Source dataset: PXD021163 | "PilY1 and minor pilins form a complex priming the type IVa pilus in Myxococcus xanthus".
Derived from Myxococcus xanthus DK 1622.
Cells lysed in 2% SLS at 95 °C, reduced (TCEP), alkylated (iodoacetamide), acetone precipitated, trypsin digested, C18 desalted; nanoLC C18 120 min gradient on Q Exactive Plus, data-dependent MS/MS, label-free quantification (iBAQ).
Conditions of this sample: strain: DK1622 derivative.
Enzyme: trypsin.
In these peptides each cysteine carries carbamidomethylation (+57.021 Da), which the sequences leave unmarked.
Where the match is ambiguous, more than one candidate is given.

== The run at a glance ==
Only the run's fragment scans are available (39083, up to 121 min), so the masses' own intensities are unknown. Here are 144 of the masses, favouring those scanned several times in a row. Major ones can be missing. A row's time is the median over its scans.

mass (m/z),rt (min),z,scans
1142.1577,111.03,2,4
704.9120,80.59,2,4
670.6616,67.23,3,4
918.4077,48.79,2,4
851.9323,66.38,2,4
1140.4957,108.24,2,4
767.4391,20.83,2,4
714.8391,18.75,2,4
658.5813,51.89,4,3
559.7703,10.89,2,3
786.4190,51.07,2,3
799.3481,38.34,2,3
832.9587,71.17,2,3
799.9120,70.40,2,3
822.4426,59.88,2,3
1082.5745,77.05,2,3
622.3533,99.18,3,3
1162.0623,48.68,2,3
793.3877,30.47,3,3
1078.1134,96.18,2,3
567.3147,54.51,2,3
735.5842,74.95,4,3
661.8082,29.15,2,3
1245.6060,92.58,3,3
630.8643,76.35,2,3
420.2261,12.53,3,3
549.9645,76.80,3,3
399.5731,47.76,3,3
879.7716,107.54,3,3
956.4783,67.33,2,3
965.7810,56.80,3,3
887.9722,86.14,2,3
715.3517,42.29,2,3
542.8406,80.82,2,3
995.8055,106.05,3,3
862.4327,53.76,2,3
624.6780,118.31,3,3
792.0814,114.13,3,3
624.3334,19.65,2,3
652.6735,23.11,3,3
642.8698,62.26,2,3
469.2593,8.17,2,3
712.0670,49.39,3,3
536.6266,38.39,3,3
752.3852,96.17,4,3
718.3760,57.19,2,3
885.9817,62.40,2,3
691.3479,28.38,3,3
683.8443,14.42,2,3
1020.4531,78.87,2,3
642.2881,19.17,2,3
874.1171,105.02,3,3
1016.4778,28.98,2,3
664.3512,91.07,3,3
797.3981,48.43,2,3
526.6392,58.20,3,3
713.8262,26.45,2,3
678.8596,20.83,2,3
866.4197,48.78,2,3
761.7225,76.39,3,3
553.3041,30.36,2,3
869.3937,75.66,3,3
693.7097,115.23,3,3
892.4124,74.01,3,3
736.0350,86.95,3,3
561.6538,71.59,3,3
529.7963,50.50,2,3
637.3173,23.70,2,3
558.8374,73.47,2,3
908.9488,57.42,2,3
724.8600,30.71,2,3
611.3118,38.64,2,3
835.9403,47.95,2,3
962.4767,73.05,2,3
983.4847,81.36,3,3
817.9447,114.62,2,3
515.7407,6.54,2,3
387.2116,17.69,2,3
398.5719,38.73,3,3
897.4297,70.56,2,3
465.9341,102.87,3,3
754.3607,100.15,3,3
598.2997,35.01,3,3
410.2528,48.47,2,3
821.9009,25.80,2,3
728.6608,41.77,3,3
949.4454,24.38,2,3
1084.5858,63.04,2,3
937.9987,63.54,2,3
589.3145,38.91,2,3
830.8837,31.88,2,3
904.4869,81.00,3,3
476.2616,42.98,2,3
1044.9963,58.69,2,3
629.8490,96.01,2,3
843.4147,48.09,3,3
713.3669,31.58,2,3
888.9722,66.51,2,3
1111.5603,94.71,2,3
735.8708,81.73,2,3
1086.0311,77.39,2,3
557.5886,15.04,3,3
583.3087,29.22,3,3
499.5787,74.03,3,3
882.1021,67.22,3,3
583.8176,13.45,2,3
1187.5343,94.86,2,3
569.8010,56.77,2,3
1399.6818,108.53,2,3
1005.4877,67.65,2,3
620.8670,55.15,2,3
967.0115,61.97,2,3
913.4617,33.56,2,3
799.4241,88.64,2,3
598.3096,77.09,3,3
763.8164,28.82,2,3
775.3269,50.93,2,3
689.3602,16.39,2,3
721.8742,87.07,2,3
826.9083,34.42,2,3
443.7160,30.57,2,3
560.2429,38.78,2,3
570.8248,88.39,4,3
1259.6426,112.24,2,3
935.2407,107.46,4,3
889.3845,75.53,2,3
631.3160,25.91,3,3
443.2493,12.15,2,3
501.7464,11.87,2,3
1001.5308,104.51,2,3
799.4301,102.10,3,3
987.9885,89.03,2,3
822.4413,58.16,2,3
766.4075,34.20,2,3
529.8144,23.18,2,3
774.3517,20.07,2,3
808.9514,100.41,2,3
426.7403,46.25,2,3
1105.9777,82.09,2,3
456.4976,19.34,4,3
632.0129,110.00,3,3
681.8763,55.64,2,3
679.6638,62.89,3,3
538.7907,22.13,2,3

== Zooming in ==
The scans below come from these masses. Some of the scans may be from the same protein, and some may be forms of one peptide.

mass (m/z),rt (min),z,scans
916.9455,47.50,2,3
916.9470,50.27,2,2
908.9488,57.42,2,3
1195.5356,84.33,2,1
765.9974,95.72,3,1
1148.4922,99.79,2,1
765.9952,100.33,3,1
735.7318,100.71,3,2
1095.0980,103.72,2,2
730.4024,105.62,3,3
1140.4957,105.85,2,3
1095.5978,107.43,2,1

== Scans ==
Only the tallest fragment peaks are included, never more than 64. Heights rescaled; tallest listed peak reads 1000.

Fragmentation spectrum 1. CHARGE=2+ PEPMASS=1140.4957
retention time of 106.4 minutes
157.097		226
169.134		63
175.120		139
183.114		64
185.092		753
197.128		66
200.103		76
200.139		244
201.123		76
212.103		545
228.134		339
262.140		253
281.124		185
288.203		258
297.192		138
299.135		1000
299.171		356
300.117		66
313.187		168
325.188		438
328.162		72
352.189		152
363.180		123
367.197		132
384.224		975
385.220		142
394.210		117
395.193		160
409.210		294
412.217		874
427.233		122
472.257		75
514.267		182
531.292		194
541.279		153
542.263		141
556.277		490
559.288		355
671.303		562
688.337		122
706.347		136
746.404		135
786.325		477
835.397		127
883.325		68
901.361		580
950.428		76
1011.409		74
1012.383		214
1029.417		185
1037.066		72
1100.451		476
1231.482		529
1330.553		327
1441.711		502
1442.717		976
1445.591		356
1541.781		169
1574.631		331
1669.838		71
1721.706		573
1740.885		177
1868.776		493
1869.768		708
Peptide matches: {"SPNIFFEDVMAQDDDFFDK": 0.99}
Assignments: 262.140 -> y2, 409.210 -> y3, 556.277 -> y4, 671.303 -> y5, 786.325 -> y6, 901.361 -> y7, 1029.417 -> y8, 1100.451 -> y9, 1231.482 -> y10, 1330.553 -> y11, 1445.591 -> y12, 1574.631 -> y13, 1721.706 -> y14, 1868.776 -> y15, 185.092 -> b2, 299.135 -> b3, 412.217 -> b4, 559.288 -> b5, 706.347 -> b6, 835.397 -> b7, 950.428 -> b8, 1011.409 -> y8-H2O, 1012.383 -> y8-NH3, 281.124 -> b3-H2O, 394.210 -> b4-H2O, 395.193 -> b4-NH3, 541.279 -> b5-H2O, 542.263 -> b5-NH3, 688.337 -> b6-H2O, 157.097 -> a2, 384.224 -> a4, 531.292 -> a5, 200.103 -> internal AQ, 200.139 -> internal NI-CO, 212.103 -> internal PN, 228.134 -> internal NI, 325.188 -> internal PNI, 472.257 -> internal PNIF, 1869.768 -> y15 isotope

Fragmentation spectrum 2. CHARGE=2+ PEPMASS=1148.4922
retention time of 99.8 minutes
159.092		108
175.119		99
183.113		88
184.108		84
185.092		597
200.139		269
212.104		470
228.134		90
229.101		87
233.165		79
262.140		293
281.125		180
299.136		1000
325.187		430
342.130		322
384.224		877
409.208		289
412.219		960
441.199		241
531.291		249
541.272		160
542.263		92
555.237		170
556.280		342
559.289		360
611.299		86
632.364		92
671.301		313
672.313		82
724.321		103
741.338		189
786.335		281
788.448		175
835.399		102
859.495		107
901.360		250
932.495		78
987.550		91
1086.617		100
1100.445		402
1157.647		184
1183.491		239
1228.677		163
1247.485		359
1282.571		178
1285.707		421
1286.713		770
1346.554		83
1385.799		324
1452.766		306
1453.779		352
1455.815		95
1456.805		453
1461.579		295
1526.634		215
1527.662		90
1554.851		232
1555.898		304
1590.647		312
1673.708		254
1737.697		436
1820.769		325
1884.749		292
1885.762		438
Against scan 1, this peptide measures about 15.99 Da heavier. Shared peaks include that scan's b7, y2, y3, y4, y5, y6, y7 and y9. Moved by the same mass: scan 1's y10 to 1247.485, y11 to 1346.554, y12 to 1461.579, y13 to 1590.647, y14 to 1737.697.
Peptide matches: {"SPNIFFEDVM(ox)AQDDDFFDK": 0.99}
Assignments: 262.140 -> y2, 409.208 -> y3, 556.280 -> y4, 671.301 -> y5, 786.335 -> y6, 901.360 -> y7, 1100.445 -> y9, 1247.485 -> y10, 1346.554 -> y11, 1461.579 -> y12, 1590.647 -> y13, 1737.697 -> y14, 1884.749 -> y15, 185.092 -> b2, 299.136 -> b3, 412.219 -> b4, 559.289 -> b5, 835.399 -> b7, 1183.491 -> y10-CH4SO, 1526.634 -> y13-CH4SO, 1673.708 -> y14-CH4SO, 1820.769 -> y15-CH4SO, 281.125 -> b3-H2O, 541.272 -> b5-H2O, 542.263 -> b5-NH3, 384.224 -> a4, 531.291 -> a5, 184.108 -> internal PN-CO, 200.139 -> internal NI-CO, 212.104 -> internal PN, 228.134 -> internal NI, 325.187 -> internal PNI, 1885.762 -> y15 isotope

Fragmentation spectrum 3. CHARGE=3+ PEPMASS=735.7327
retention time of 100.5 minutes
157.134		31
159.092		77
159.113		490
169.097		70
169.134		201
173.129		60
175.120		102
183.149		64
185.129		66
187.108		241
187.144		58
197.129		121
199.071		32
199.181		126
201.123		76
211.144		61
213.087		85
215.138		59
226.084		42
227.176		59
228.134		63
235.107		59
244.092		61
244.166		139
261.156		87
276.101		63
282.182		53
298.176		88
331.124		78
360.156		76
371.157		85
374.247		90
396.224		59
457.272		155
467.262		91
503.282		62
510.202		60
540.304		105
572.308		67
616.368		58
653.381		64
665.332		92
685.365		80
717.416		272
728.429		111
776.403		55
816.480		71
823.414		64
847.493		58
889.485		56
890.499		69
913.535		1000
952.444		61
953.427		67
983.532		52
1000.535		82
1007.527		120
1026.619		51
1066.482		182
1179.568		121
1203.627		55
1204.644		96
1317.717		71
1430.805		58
Peptide matches: {"LIM(ox)QYASENLIPVTLELGGK": 0.99}
Assignments: 261.156 -> y3, 503.282 -> y5, 616.368 -> y6, 717.416 -> y7, 816.480 -> y8, 913.535 -> y9, 457.272 -> y9++, 1026.619 -> y10, 227.176 -> b2, 665.332 -> b5, 952.444 -> b8, 1066.482 -> b9, 1179.568 -> b10, 187.108 -> y2-NH3, 199.181 -> a2, 169.134 -> internal PV-CO, 173.129 -> internal VT-CO, 183.149 -> internal IP-CO, 187.144 -> internal TL-CO, 197.129 -> internal PV, 201.123 -> internal VT, 211.144 -> internal IP, 215.138 -> internal TL, 226.084 -> internal EN-H2O, 228.134 -> internal NL, 235.107 -> internal YA, 244.092 -> internal EN, 276.101 -> internal M(ox)Q, 298.176 -> internal PVT, 331.124 -> internal SEN, 510.202 -> internal M(ox)QYA, 540.304 -> internal PVTLE

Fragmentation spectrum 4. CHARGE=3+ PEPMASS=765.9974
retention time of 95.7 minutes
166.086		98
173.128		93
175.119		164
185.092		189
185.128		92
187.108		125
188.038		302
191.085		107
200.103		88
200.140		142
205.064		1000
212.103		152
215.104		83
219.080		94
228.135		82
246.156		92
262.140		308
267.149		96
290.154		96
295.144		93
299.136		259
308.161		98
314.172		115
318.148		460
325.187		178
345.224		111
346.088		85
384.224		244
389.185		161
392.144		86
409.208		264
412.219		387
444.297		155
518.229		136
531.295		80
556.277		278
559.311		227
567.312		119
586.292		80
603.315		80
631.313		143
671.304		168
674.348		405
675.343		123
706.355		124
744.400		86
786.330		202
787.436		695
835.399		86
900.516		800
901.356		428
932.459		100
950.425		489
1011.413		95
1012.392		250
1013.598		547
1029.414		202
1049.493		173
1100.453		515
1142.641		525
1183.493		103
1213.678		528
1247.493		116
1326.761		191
Same neutral mass as scan 2, at another charge, but 4 min earlier. Shared peaks include scan 2's y2, y3, y4, y5, y6, y7, y9 and y10.
Peptide matches: {"SPNIFFEDVM(ox)AQDDDFFDK": 0.99}
Assignments: 262.140 -> y2, 409.208 -> y3, 556.277 -> y4, 671.304 -> y5, 786.330 -> y6, 901.356 -> y7, 1029.414 -> y8, 1100.453 -> y9, 1247.493 -> y10, 185.092 -> b2, 299.136 -> b3, 412.219 -> b4, 706.355 -> b6, 835.399 -> b7, 950.425 -> b8, 1049.493 -> b9, 1011.413 -> y8-H2O, 1012.392 -> y8-NH3, 1183.493 -> y10-CH4SO, 384.224 -> a4, 318.148 -> internal VM(ox)A, 325.187 -> internal PNI, 346.088 -> internal DDD, 392.144 -> internal FED

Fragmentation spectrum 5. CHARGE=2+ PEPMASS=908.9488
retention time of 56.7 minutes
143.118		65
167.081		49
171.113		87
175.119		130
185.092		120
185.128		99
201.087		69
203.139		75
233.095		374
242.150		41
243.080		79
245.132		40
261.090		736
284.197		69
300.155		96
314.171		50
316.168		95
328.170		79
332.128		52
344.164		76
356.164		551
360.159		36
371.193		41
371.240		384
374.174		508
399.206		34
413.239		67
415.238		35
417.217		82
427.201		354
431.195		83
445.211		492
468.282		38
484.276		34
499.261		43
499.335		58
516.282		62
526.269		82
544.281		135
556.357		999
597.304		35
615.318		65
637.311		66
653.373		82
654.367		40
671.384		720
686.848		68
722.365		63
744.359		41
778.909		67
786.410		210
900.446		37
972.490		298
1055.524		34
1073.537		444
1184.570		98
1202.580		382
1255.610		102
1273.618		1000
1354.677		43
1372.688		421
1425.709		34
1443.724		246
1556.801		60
Peptide matches: {"EMLAVAETWDN(deam)GKPVR": 0.99}
Assignments: 175.119 -> y1, 371.240 -> y3, 499.335 -> y4, 556.357 -> y5, 671.384 -> y6, 786.410 -> y7, 972.490 -> y8, 1073.537 -> y9, 1202.580 -> y10, 1273.618 -> y11, 637.311 -> y11++, 1372.688 -> y12, 686.848 -> y12++, 1443.724 -> y13, 722.365 -> y13++, 1556.801 -> y14, 778.909 -> y14++, 261.090 -> b2, 374.174 -> b3, 445.211 -> b4, 544.281 -> b5, 615.318 -> b6, 744.359 -> b7, 1055.524 -> y9-H2O, 1184.570 -> y10-H2O, 1255.610 -> y11-H2O, 1354.677 -> y12-H2O, 1425.709 -> y13-H2O, 243.080 -> b2-H2O, 356.164 -> b3-H2O, 427.201 -> b4-H2O, 526.269 -> b5-H2O, 597.304 -> b6-H2O, 233.095 -> a2, 417.217 -> a4, 516.282 -> a5, 143.118 -> internal AV-CO, 171.113 -> internal AV, 185.128 -> internal LA, 201.087 -> internal AE, 242.150 -> internal AVA, 245.132 -> internal ML, 284.197 -> internal LAV, 300.155 -> internal VAE, 316.168 -> internal MLA, 371.193 -> internal AVAE, 415.238 -> internal MLAV

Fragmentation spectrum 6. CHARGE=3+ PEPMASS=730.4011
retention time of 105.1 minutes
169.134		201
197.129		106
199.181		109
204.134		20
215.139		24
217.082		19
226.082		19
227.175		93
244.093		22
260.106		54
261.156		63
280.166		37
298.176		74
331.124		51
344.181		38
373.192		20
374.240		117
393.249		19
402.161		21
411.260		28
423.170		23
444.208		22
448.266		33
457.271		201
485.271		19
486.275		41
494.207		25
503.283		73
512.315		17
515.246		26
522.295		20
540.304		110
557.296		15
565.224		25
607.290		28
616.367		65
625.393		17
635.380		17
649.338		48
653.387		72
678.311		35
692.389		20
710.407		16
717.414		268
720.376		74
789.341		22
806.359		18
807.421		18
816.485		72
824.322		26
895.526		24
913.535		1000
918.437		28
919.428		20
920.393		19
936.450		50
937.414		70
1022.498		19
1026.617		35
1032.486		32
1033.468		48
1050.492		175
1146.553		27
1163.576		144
Relative to scan 3, this peptide measures about 15.99 Da lighter. Shared peaks include that scan's y3, y5, y6, y7, y8, y9, y9++ and y10. Moved by the same mass: that scan's b5 to 649.338, b8 to 936.450, b9 to 1050.492, b10 to 1163.576.
Peptide matches: {"LIMQYASENLIPVTLELGGK": 0.99}
Assignments: 204.134 -> y2, 261.156 -> y3, 374.240 -> y4, 503.283 -> y5, 616.367 -> y6, 717.414 -> y7, 816.485 -> y8, 913.535 -> y9, 457.271 -> y9++, 1026.617 -> y10, 227.175 -> b2, 486.275 -> b4, 649.338 -> b5, 720.376 -> b6, 936.450 -> b8, 1050.492 -> b9, 1163.576 -> b10, 485.271 -> y5-H2O, 895.526 -> y9-H2O, 448.266 -> y9-H2O++, 918.437 -> b8-H2O, 919.428 -> b8-NH3, 1032.486 -> b9-H2O, 1033.468 -> b9-NH3, 1146.553 -> b10-NH3, 199.181 -> a2, 1022.498 -> a9, 169.134 -> internal PV-CO, 197.129 -> internal PV, 215.139 -> internal TL, 217.082 -> internal SE, 226.082 -> internal EN-H2O, 244.093 -> internal EN, 260.106 -> internal MQ, 280.166 -> internal PVT-H2O, 298.176 -> internal PVT, 331.124 -> internal SEN, 344.181 -> internal TLE, 373.192 -> internal IMQ, 402.161 -> internal ASEN, 411.260 -> internal IPVT, 423.170 -> internal MQY, 444.208 -> internal SENL, 494.207 -> internal MQYA, 540.304 -> internal PVTLE, 653.387 -> internal PVTLEL

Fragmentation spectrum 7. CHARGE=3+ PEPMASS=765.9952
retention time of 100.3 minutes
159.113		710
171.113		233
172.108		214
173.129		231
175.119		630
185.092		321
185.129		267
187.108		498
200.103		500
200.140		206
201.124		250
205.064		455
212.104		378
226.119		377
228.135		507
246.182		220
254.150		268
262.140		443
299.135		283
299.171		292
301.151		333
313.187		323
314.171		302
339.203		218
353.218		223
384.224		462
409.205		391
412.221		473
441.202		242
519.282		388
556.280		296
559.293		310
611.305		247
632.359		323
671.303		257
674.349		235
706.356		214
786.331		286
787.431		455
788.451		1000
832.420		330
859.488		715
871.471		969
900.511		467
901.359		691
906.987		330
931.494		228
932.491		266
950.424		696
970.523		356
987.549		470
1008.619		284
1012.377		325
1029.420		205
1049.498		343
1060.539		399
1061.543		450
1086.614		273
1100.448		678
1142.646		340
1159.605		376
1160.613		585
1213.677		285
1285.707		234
Same neutral mass as scan 2, in a different charge state. The peaks in common include scan 2's b5, y2, y3, y4, y5, y6, y7 and y9.
Peptide matches: {"SPNIFFEDVM(ox)AQDDDFFDK": 0.99}
Assignments: 262.140 -> y2, 409.205 -> y3, 556.280 -> y4, 671.303 -> y5, 786.331 -> y6, 901.359 -> y7, 1029.420 -> y8, 1100.448 -> y9, 185.092 -> b2, 299.135 -> b3, 412.221 -> b4, 559.293 -> b5, 706.356 -> b6, 950.424 -> b8, 1049.498 -> b9, 1012.377 -> y8-NH3, 384.224 -> a4

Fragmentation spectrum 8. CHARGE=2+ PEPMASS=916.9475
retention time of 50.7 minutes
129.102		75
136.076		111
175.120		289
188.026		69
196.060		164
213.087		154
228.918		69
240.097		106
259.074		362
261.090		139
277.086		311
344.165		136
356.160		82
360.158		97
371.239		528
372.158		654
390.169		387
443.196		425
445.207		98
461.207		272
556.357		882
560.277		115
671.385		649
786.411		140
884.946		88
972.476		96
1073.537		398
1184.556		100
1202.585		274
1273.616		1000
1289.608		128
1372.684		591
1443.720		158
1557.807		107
Against scan 5, the neutral mass is about 16.00 Da heavier. The peaks in common include that scan's y5, y6, y7, y9, y10, y11, y12 and y13. Shifted by that mass: scan 5's b2 to 277.086, b3 to 390.169, b4 to 461.207, b5 to 560.277.
Peptide matches: {"EM(ox)LAVAETWDN(deam)GKPVR": 0.99}
Assignments: 175.120 -> y1, 371.239 -> y3, 556.357 -> y5, 671.385 -> y6, 786.411 -> y7, 1073.537 -> y9, 1202.585 -> y10, 1273.616 -> y11, 1372.684 -> y12, 1443.720 -> y13, 277.086 -> b2, 390.169 -> b3, 461.207 -> b4, 560.277 -> b5, 213.087 -> b2-CH4SO, 259.074 -> b2-H2O, 372.158 -> b3-H2O, 443.196 -> b4-H2O, 884.946 -> parent-CH4SO++

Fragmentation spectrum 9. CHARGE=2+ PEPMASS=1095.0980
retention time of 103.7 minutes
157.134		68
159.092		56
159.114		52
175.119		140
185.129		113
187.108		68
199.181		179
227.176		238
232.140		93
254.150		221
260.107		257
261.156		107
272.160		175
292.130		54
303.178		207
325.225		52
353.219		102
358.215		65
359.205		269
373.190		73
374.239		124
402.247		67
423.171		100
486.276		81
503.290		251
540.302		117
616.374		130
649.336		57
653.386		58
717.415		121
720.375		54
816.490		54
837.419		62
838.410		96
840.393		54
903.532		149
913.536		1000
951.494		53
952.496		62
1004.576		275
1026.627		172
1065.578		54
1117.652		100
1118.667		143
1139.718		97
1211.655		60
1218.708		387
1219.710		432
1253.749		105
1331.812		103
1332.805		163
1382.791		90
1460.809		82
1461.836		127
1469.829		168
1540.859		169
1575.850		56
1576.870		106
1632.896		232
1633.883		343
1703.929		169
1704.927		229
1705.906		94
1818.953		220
Same neutral mass as scan 6, at another charge. The peaks in common include that scan's y3, y4, y5, y6, y7, y8, y9 and y10.
Peptide matches: {"LIMQYASENLIPVTLELGGK": 0.99}
Assignments: 261.156 -> y3, 374.239 -> y4, 503.290 -> y5, 616.374 -> y6, 717.415 -> y7, 816.490 -> y8, 913.536 -> y9, 1026.627 -> y10, 1139.718 -> y11, 1253.749 -> y12, 1382.791 -> y13, 1469.829 -> y14, 1540.859 -> y15, 1703.929 -> y16, 227.176 -> b2, 358.215 -> b3, 486.276 -> b4, 649.336 -> b5, 720.375 -> b6, 187.108 -> y2-NH3, 199.181 -> a2, 373.190 -> internal IMQ, 423.171 -> internal MQY, 540.302 -> internal PVTLE, 653.386 -> internal PVTLEL, 1704.927 -> y16 isotope
Probable co-eluting peptide: ALSVNAGDEITLTSSLLTVAGR (2+, m/z 1094.60): 175.119 -> y1, 185.129 -> b2, 232.140 -> y2, 272.160 -> b3, 303.178 -> y3, 402.247 -> y4, 903.532 -> y9, 1004.576 -> y10, 1117.652 -> y11, 1218.708 -> y12

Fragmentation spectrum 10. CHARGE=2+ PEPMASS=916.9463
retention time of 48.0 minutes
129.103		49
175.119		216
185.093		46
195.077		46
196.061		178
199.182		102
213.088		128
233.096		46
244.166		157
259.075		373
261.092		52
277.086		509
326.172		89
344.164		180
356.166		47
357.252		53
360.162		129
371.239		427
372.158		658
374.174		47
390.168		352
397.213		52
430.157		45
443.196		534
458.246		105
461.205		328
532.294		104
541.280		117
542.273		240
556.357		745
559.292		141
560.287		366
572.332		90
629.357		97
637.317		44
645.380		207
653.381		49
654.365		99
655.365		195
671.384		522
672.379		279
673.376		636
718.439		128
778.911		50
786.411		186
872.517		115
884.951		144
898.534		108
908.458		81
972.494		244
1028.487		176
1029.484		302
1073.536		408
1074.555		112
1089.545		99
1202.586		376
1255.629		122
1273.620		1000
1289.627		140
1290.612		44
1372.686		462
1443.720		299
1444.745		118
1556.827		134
Same precursor as scan 8, but 3 min earlier. The peaks in common include that scan's y5, y6, y7, y9, y10, y11, y12 and y13.
Peptide matches: {"EM(ox)LAVAETWDN(deam)GKPVR": 0.99}
Assignments: 175.119 -> y1, 371.239 -> y3, 556.357 -> y5, 671.384 -> y6, 786.411 -> y7, 972.494 -> y8, 1073.536 -> y9, 1202.586 -> y10, 1273.620 -> y11, 637.317 -> y11++, 1372.686 -> y12, 1443.720 -> y13, 1556.827 -> y14, 778.911 -> y14++, 277.086 -> b2, 390.168 -> b3, 461.205 -> b4, 654.365 -> y6-NH3, 1255.629 -> y11-H2O, 213.088 -> b2-CH4SO, 259.075 -> b2-H2O, 326.172 -> b3-CH4SO, 372.158 -> b3-H2O, 443.196 -> b4-H2O, 542.273 -> b5-H2O, 1029.484 -> b9-H2O, 884.951 -> parent-CH4SO++

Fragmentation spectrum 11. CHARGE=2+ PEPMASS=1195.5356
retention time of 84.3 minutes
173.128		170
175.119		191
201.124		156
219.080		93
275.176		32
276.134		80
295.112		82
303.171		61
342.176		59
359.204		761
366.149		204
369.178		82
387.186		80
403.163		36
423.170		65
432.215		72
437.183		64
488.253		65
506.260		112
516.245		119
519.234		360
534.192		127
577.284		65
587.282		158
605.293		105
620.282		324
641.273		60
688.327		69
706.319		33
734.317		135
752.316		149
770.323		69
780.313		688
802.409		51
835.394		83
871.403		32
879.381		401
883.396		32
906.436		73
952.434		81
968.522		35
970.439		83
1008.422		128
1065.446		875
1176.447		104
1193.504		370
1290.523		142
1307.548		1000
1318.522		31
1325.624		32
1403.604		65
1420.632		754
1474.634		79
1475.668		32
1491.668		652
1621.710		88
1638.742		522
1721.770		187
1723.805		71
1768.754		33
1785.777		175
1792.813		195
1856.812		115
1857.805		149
Peptide matches: {"SLEGFAM(ox)FALNQGEVCTCPSR": 0.99}
Assignments: 175.119 -> y1, 359.204 -> y3, 519.234 -> y4, 620.282 -> y5, 780.313 -> y6, 879.381 -> y7, 1008.422 -> y8, 1065.446 -> y9, 1193.504 -> y10, 1307.548 -> y11, 1420.632 -> y12, 1491.668 -> y13, 1638.742 -> y14, 1785.777 -> y15, 1856.812 -> y16, 201.124 -> b2, 387.186 -> b4, 605.293 -> b6, 970.439 -> b9, 1325.624 -> b12, 342.176 -> y3-NH3, 1290.523 -> y11-NH3, 1403.604 -> y12-NH3, 1474.634 -> y13-NH3, 1621.710 -> y14-NH3, 1721.770 -> y15-CH4SO, 1768.754 -> y15-NH3, 1792.813 -> y16-CH4SO, 369.178 -> b4-H2O, 516.245 -> b5-H2O, 587.282 -> b6-H2O, 688.327 -> b7-CH4SO, 734.317 -> b7-H2O, 835.394 -> b8-CH4SO, 906.436 -> b9-CH4SO, 173.128 -> a2, 219.080 -> internal AM(ox), 276.134 -> internal GFA, 295.112 -> internal M(ox)F, 366.149 -> internal FAM(ox), 423.170 -> internal GFAM(ox), 437.183 -> internal AM(ox)FA, 1857.805 -> y16 isotope

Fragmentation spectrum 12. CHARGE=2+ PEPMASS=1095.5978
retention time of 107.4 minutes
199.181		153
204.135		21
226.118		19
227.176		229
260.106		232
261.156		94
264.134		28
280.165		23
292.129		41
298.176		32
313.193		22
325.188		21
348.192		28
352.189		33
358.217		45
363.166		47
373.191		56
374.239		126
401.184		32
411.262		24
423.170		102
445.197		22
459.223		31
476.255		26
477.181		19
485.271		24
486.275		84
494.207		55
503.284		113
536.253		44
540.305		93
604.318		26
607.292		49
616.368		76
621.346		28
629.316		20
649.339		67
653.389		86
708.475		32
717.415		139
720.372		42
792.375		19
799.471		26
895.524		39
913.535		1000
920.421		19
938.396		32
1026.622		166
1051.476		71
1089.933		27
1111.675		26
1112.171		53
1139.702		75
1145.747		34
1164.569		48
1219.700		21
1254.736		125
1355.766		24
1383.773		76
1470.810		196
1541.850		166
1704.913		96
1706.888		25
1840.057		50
Against scan 6, this peptide measures about 1.00 Da heavier. Shared peaks include that scan's y2, y3, y4, y5, y6, y7, y9 and y10. Moved by the same mass: scan 6's b9 to 1051.476, b10 to 1164.569.
Peptide matches: {"LIMQYASEN(deam)LIPVTLELGGK": 0.90}
Assignments: 204.135 -> y2, 261.156 -> y3, 374.239 -> y4, 503.284 -> y5, 616.368 -> y6, 717.415 -> y7, 913.535 -> y9, 1026.622 -> y10, 1139.702 -> y11, 1254.736 -> y12, 1383.773 -> y13, 1470.810 -> y14, 1541.850 -> y15, 1704.913 -> y16, 227.176 -> b2, 358.217 -> b3, 486.275 -> b4, 649.339 -> b5, 720.372 -> b6, 1051.476 -> b9, 1164.569 -> b10, 485.271 -> y5-H2O, 895.524 -> y9-H2O, 199.181 -> a2, 621.346 -> a5, 260.106 -> internal MQ, 264.134 -> internal QY-CO, 280.165 -> internal PVT-H2O, 292.129 -> internal QY, 298.176 -> internal PVT, 363.166 -> internal QYA, 373.191 -> internal IMQ, 411.262 -> internal IPVT, 423.170 -> internal MQY, 445.197 -> internal SEN(deam)L, 494.207 -> internal MQYA, 536.253 -> internal IMQY, 540.305 -> internal PVTLE, 653.389 -> internal PVTLEL

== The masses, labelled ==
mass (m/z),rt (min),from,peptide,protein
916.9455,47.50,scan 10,EM(ox)LAVAETWDN(deam)GKPVR,Aldehyde dehydrogenase family protein (Q1D2C8)
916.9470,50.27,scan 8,EM(ox)LAVAETWDN(deam)GKPVR,Aldehyde dehydrogenase family protein (Q1D2C8)
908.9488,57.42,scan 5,EMLAVAETWDN(deam)GKPVR,Aldehyde dehydrogenase family protein (Q1D2C8)
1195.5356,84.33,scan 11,SLEGFAM(ox)FALNQGEVCTCPSR,Aldehyde dehydrogenase family protein (Q1D2C8)
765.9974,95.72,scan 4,SPNIFFEDVM(ox)AQDDDFFDK,Aldehyde dehydrogenase family protein (Q1D2C8)
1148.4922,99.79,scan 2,SPNIFFEDVM(ox)AQDDDFFDK,Aldehyde dehydrogenase family protein (Q1D2C8)
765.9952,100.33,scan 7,SPNIFFEDVM(ox)AQDDDFFDK,Aldehyde dehydrogenase family protein (Q1D2C8)
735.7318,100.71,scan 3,LIM(ox)QYASENLIPVTLELGGK,Aldehyde dehydrogenase family protein (Q1D2C8)
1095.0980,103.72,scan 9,LIMQYASENLIPVTLELGGK,Aldehyde dehydrogenase family protein (Q1D2C8)
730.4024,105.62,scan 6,LIMQYASENLIPVTLELGGK,Aldehyde dehydrogenase family protein (Q1D2C8)
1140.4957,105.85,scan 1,SPNIFFEDVMAQDDDFFDK,Aldehyde dehydrogenase family protein (Q1D2C8)
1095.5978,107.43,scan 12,LIMQYASEN(deam)LIPVTLELGGK,Aldehyde dehydrogenase family protein (Q1D2C8)

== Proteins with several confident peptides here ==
- Scans 1, 2, 3, 4, 5, 6, 7, 8, 9, 10, 11 and 12: 4 peptides of Aldehyde dehydrogenase family protein (MXAN_5040, Q1D2C8). These scans cover residues 96-111 and 247-306 of its 506 residues.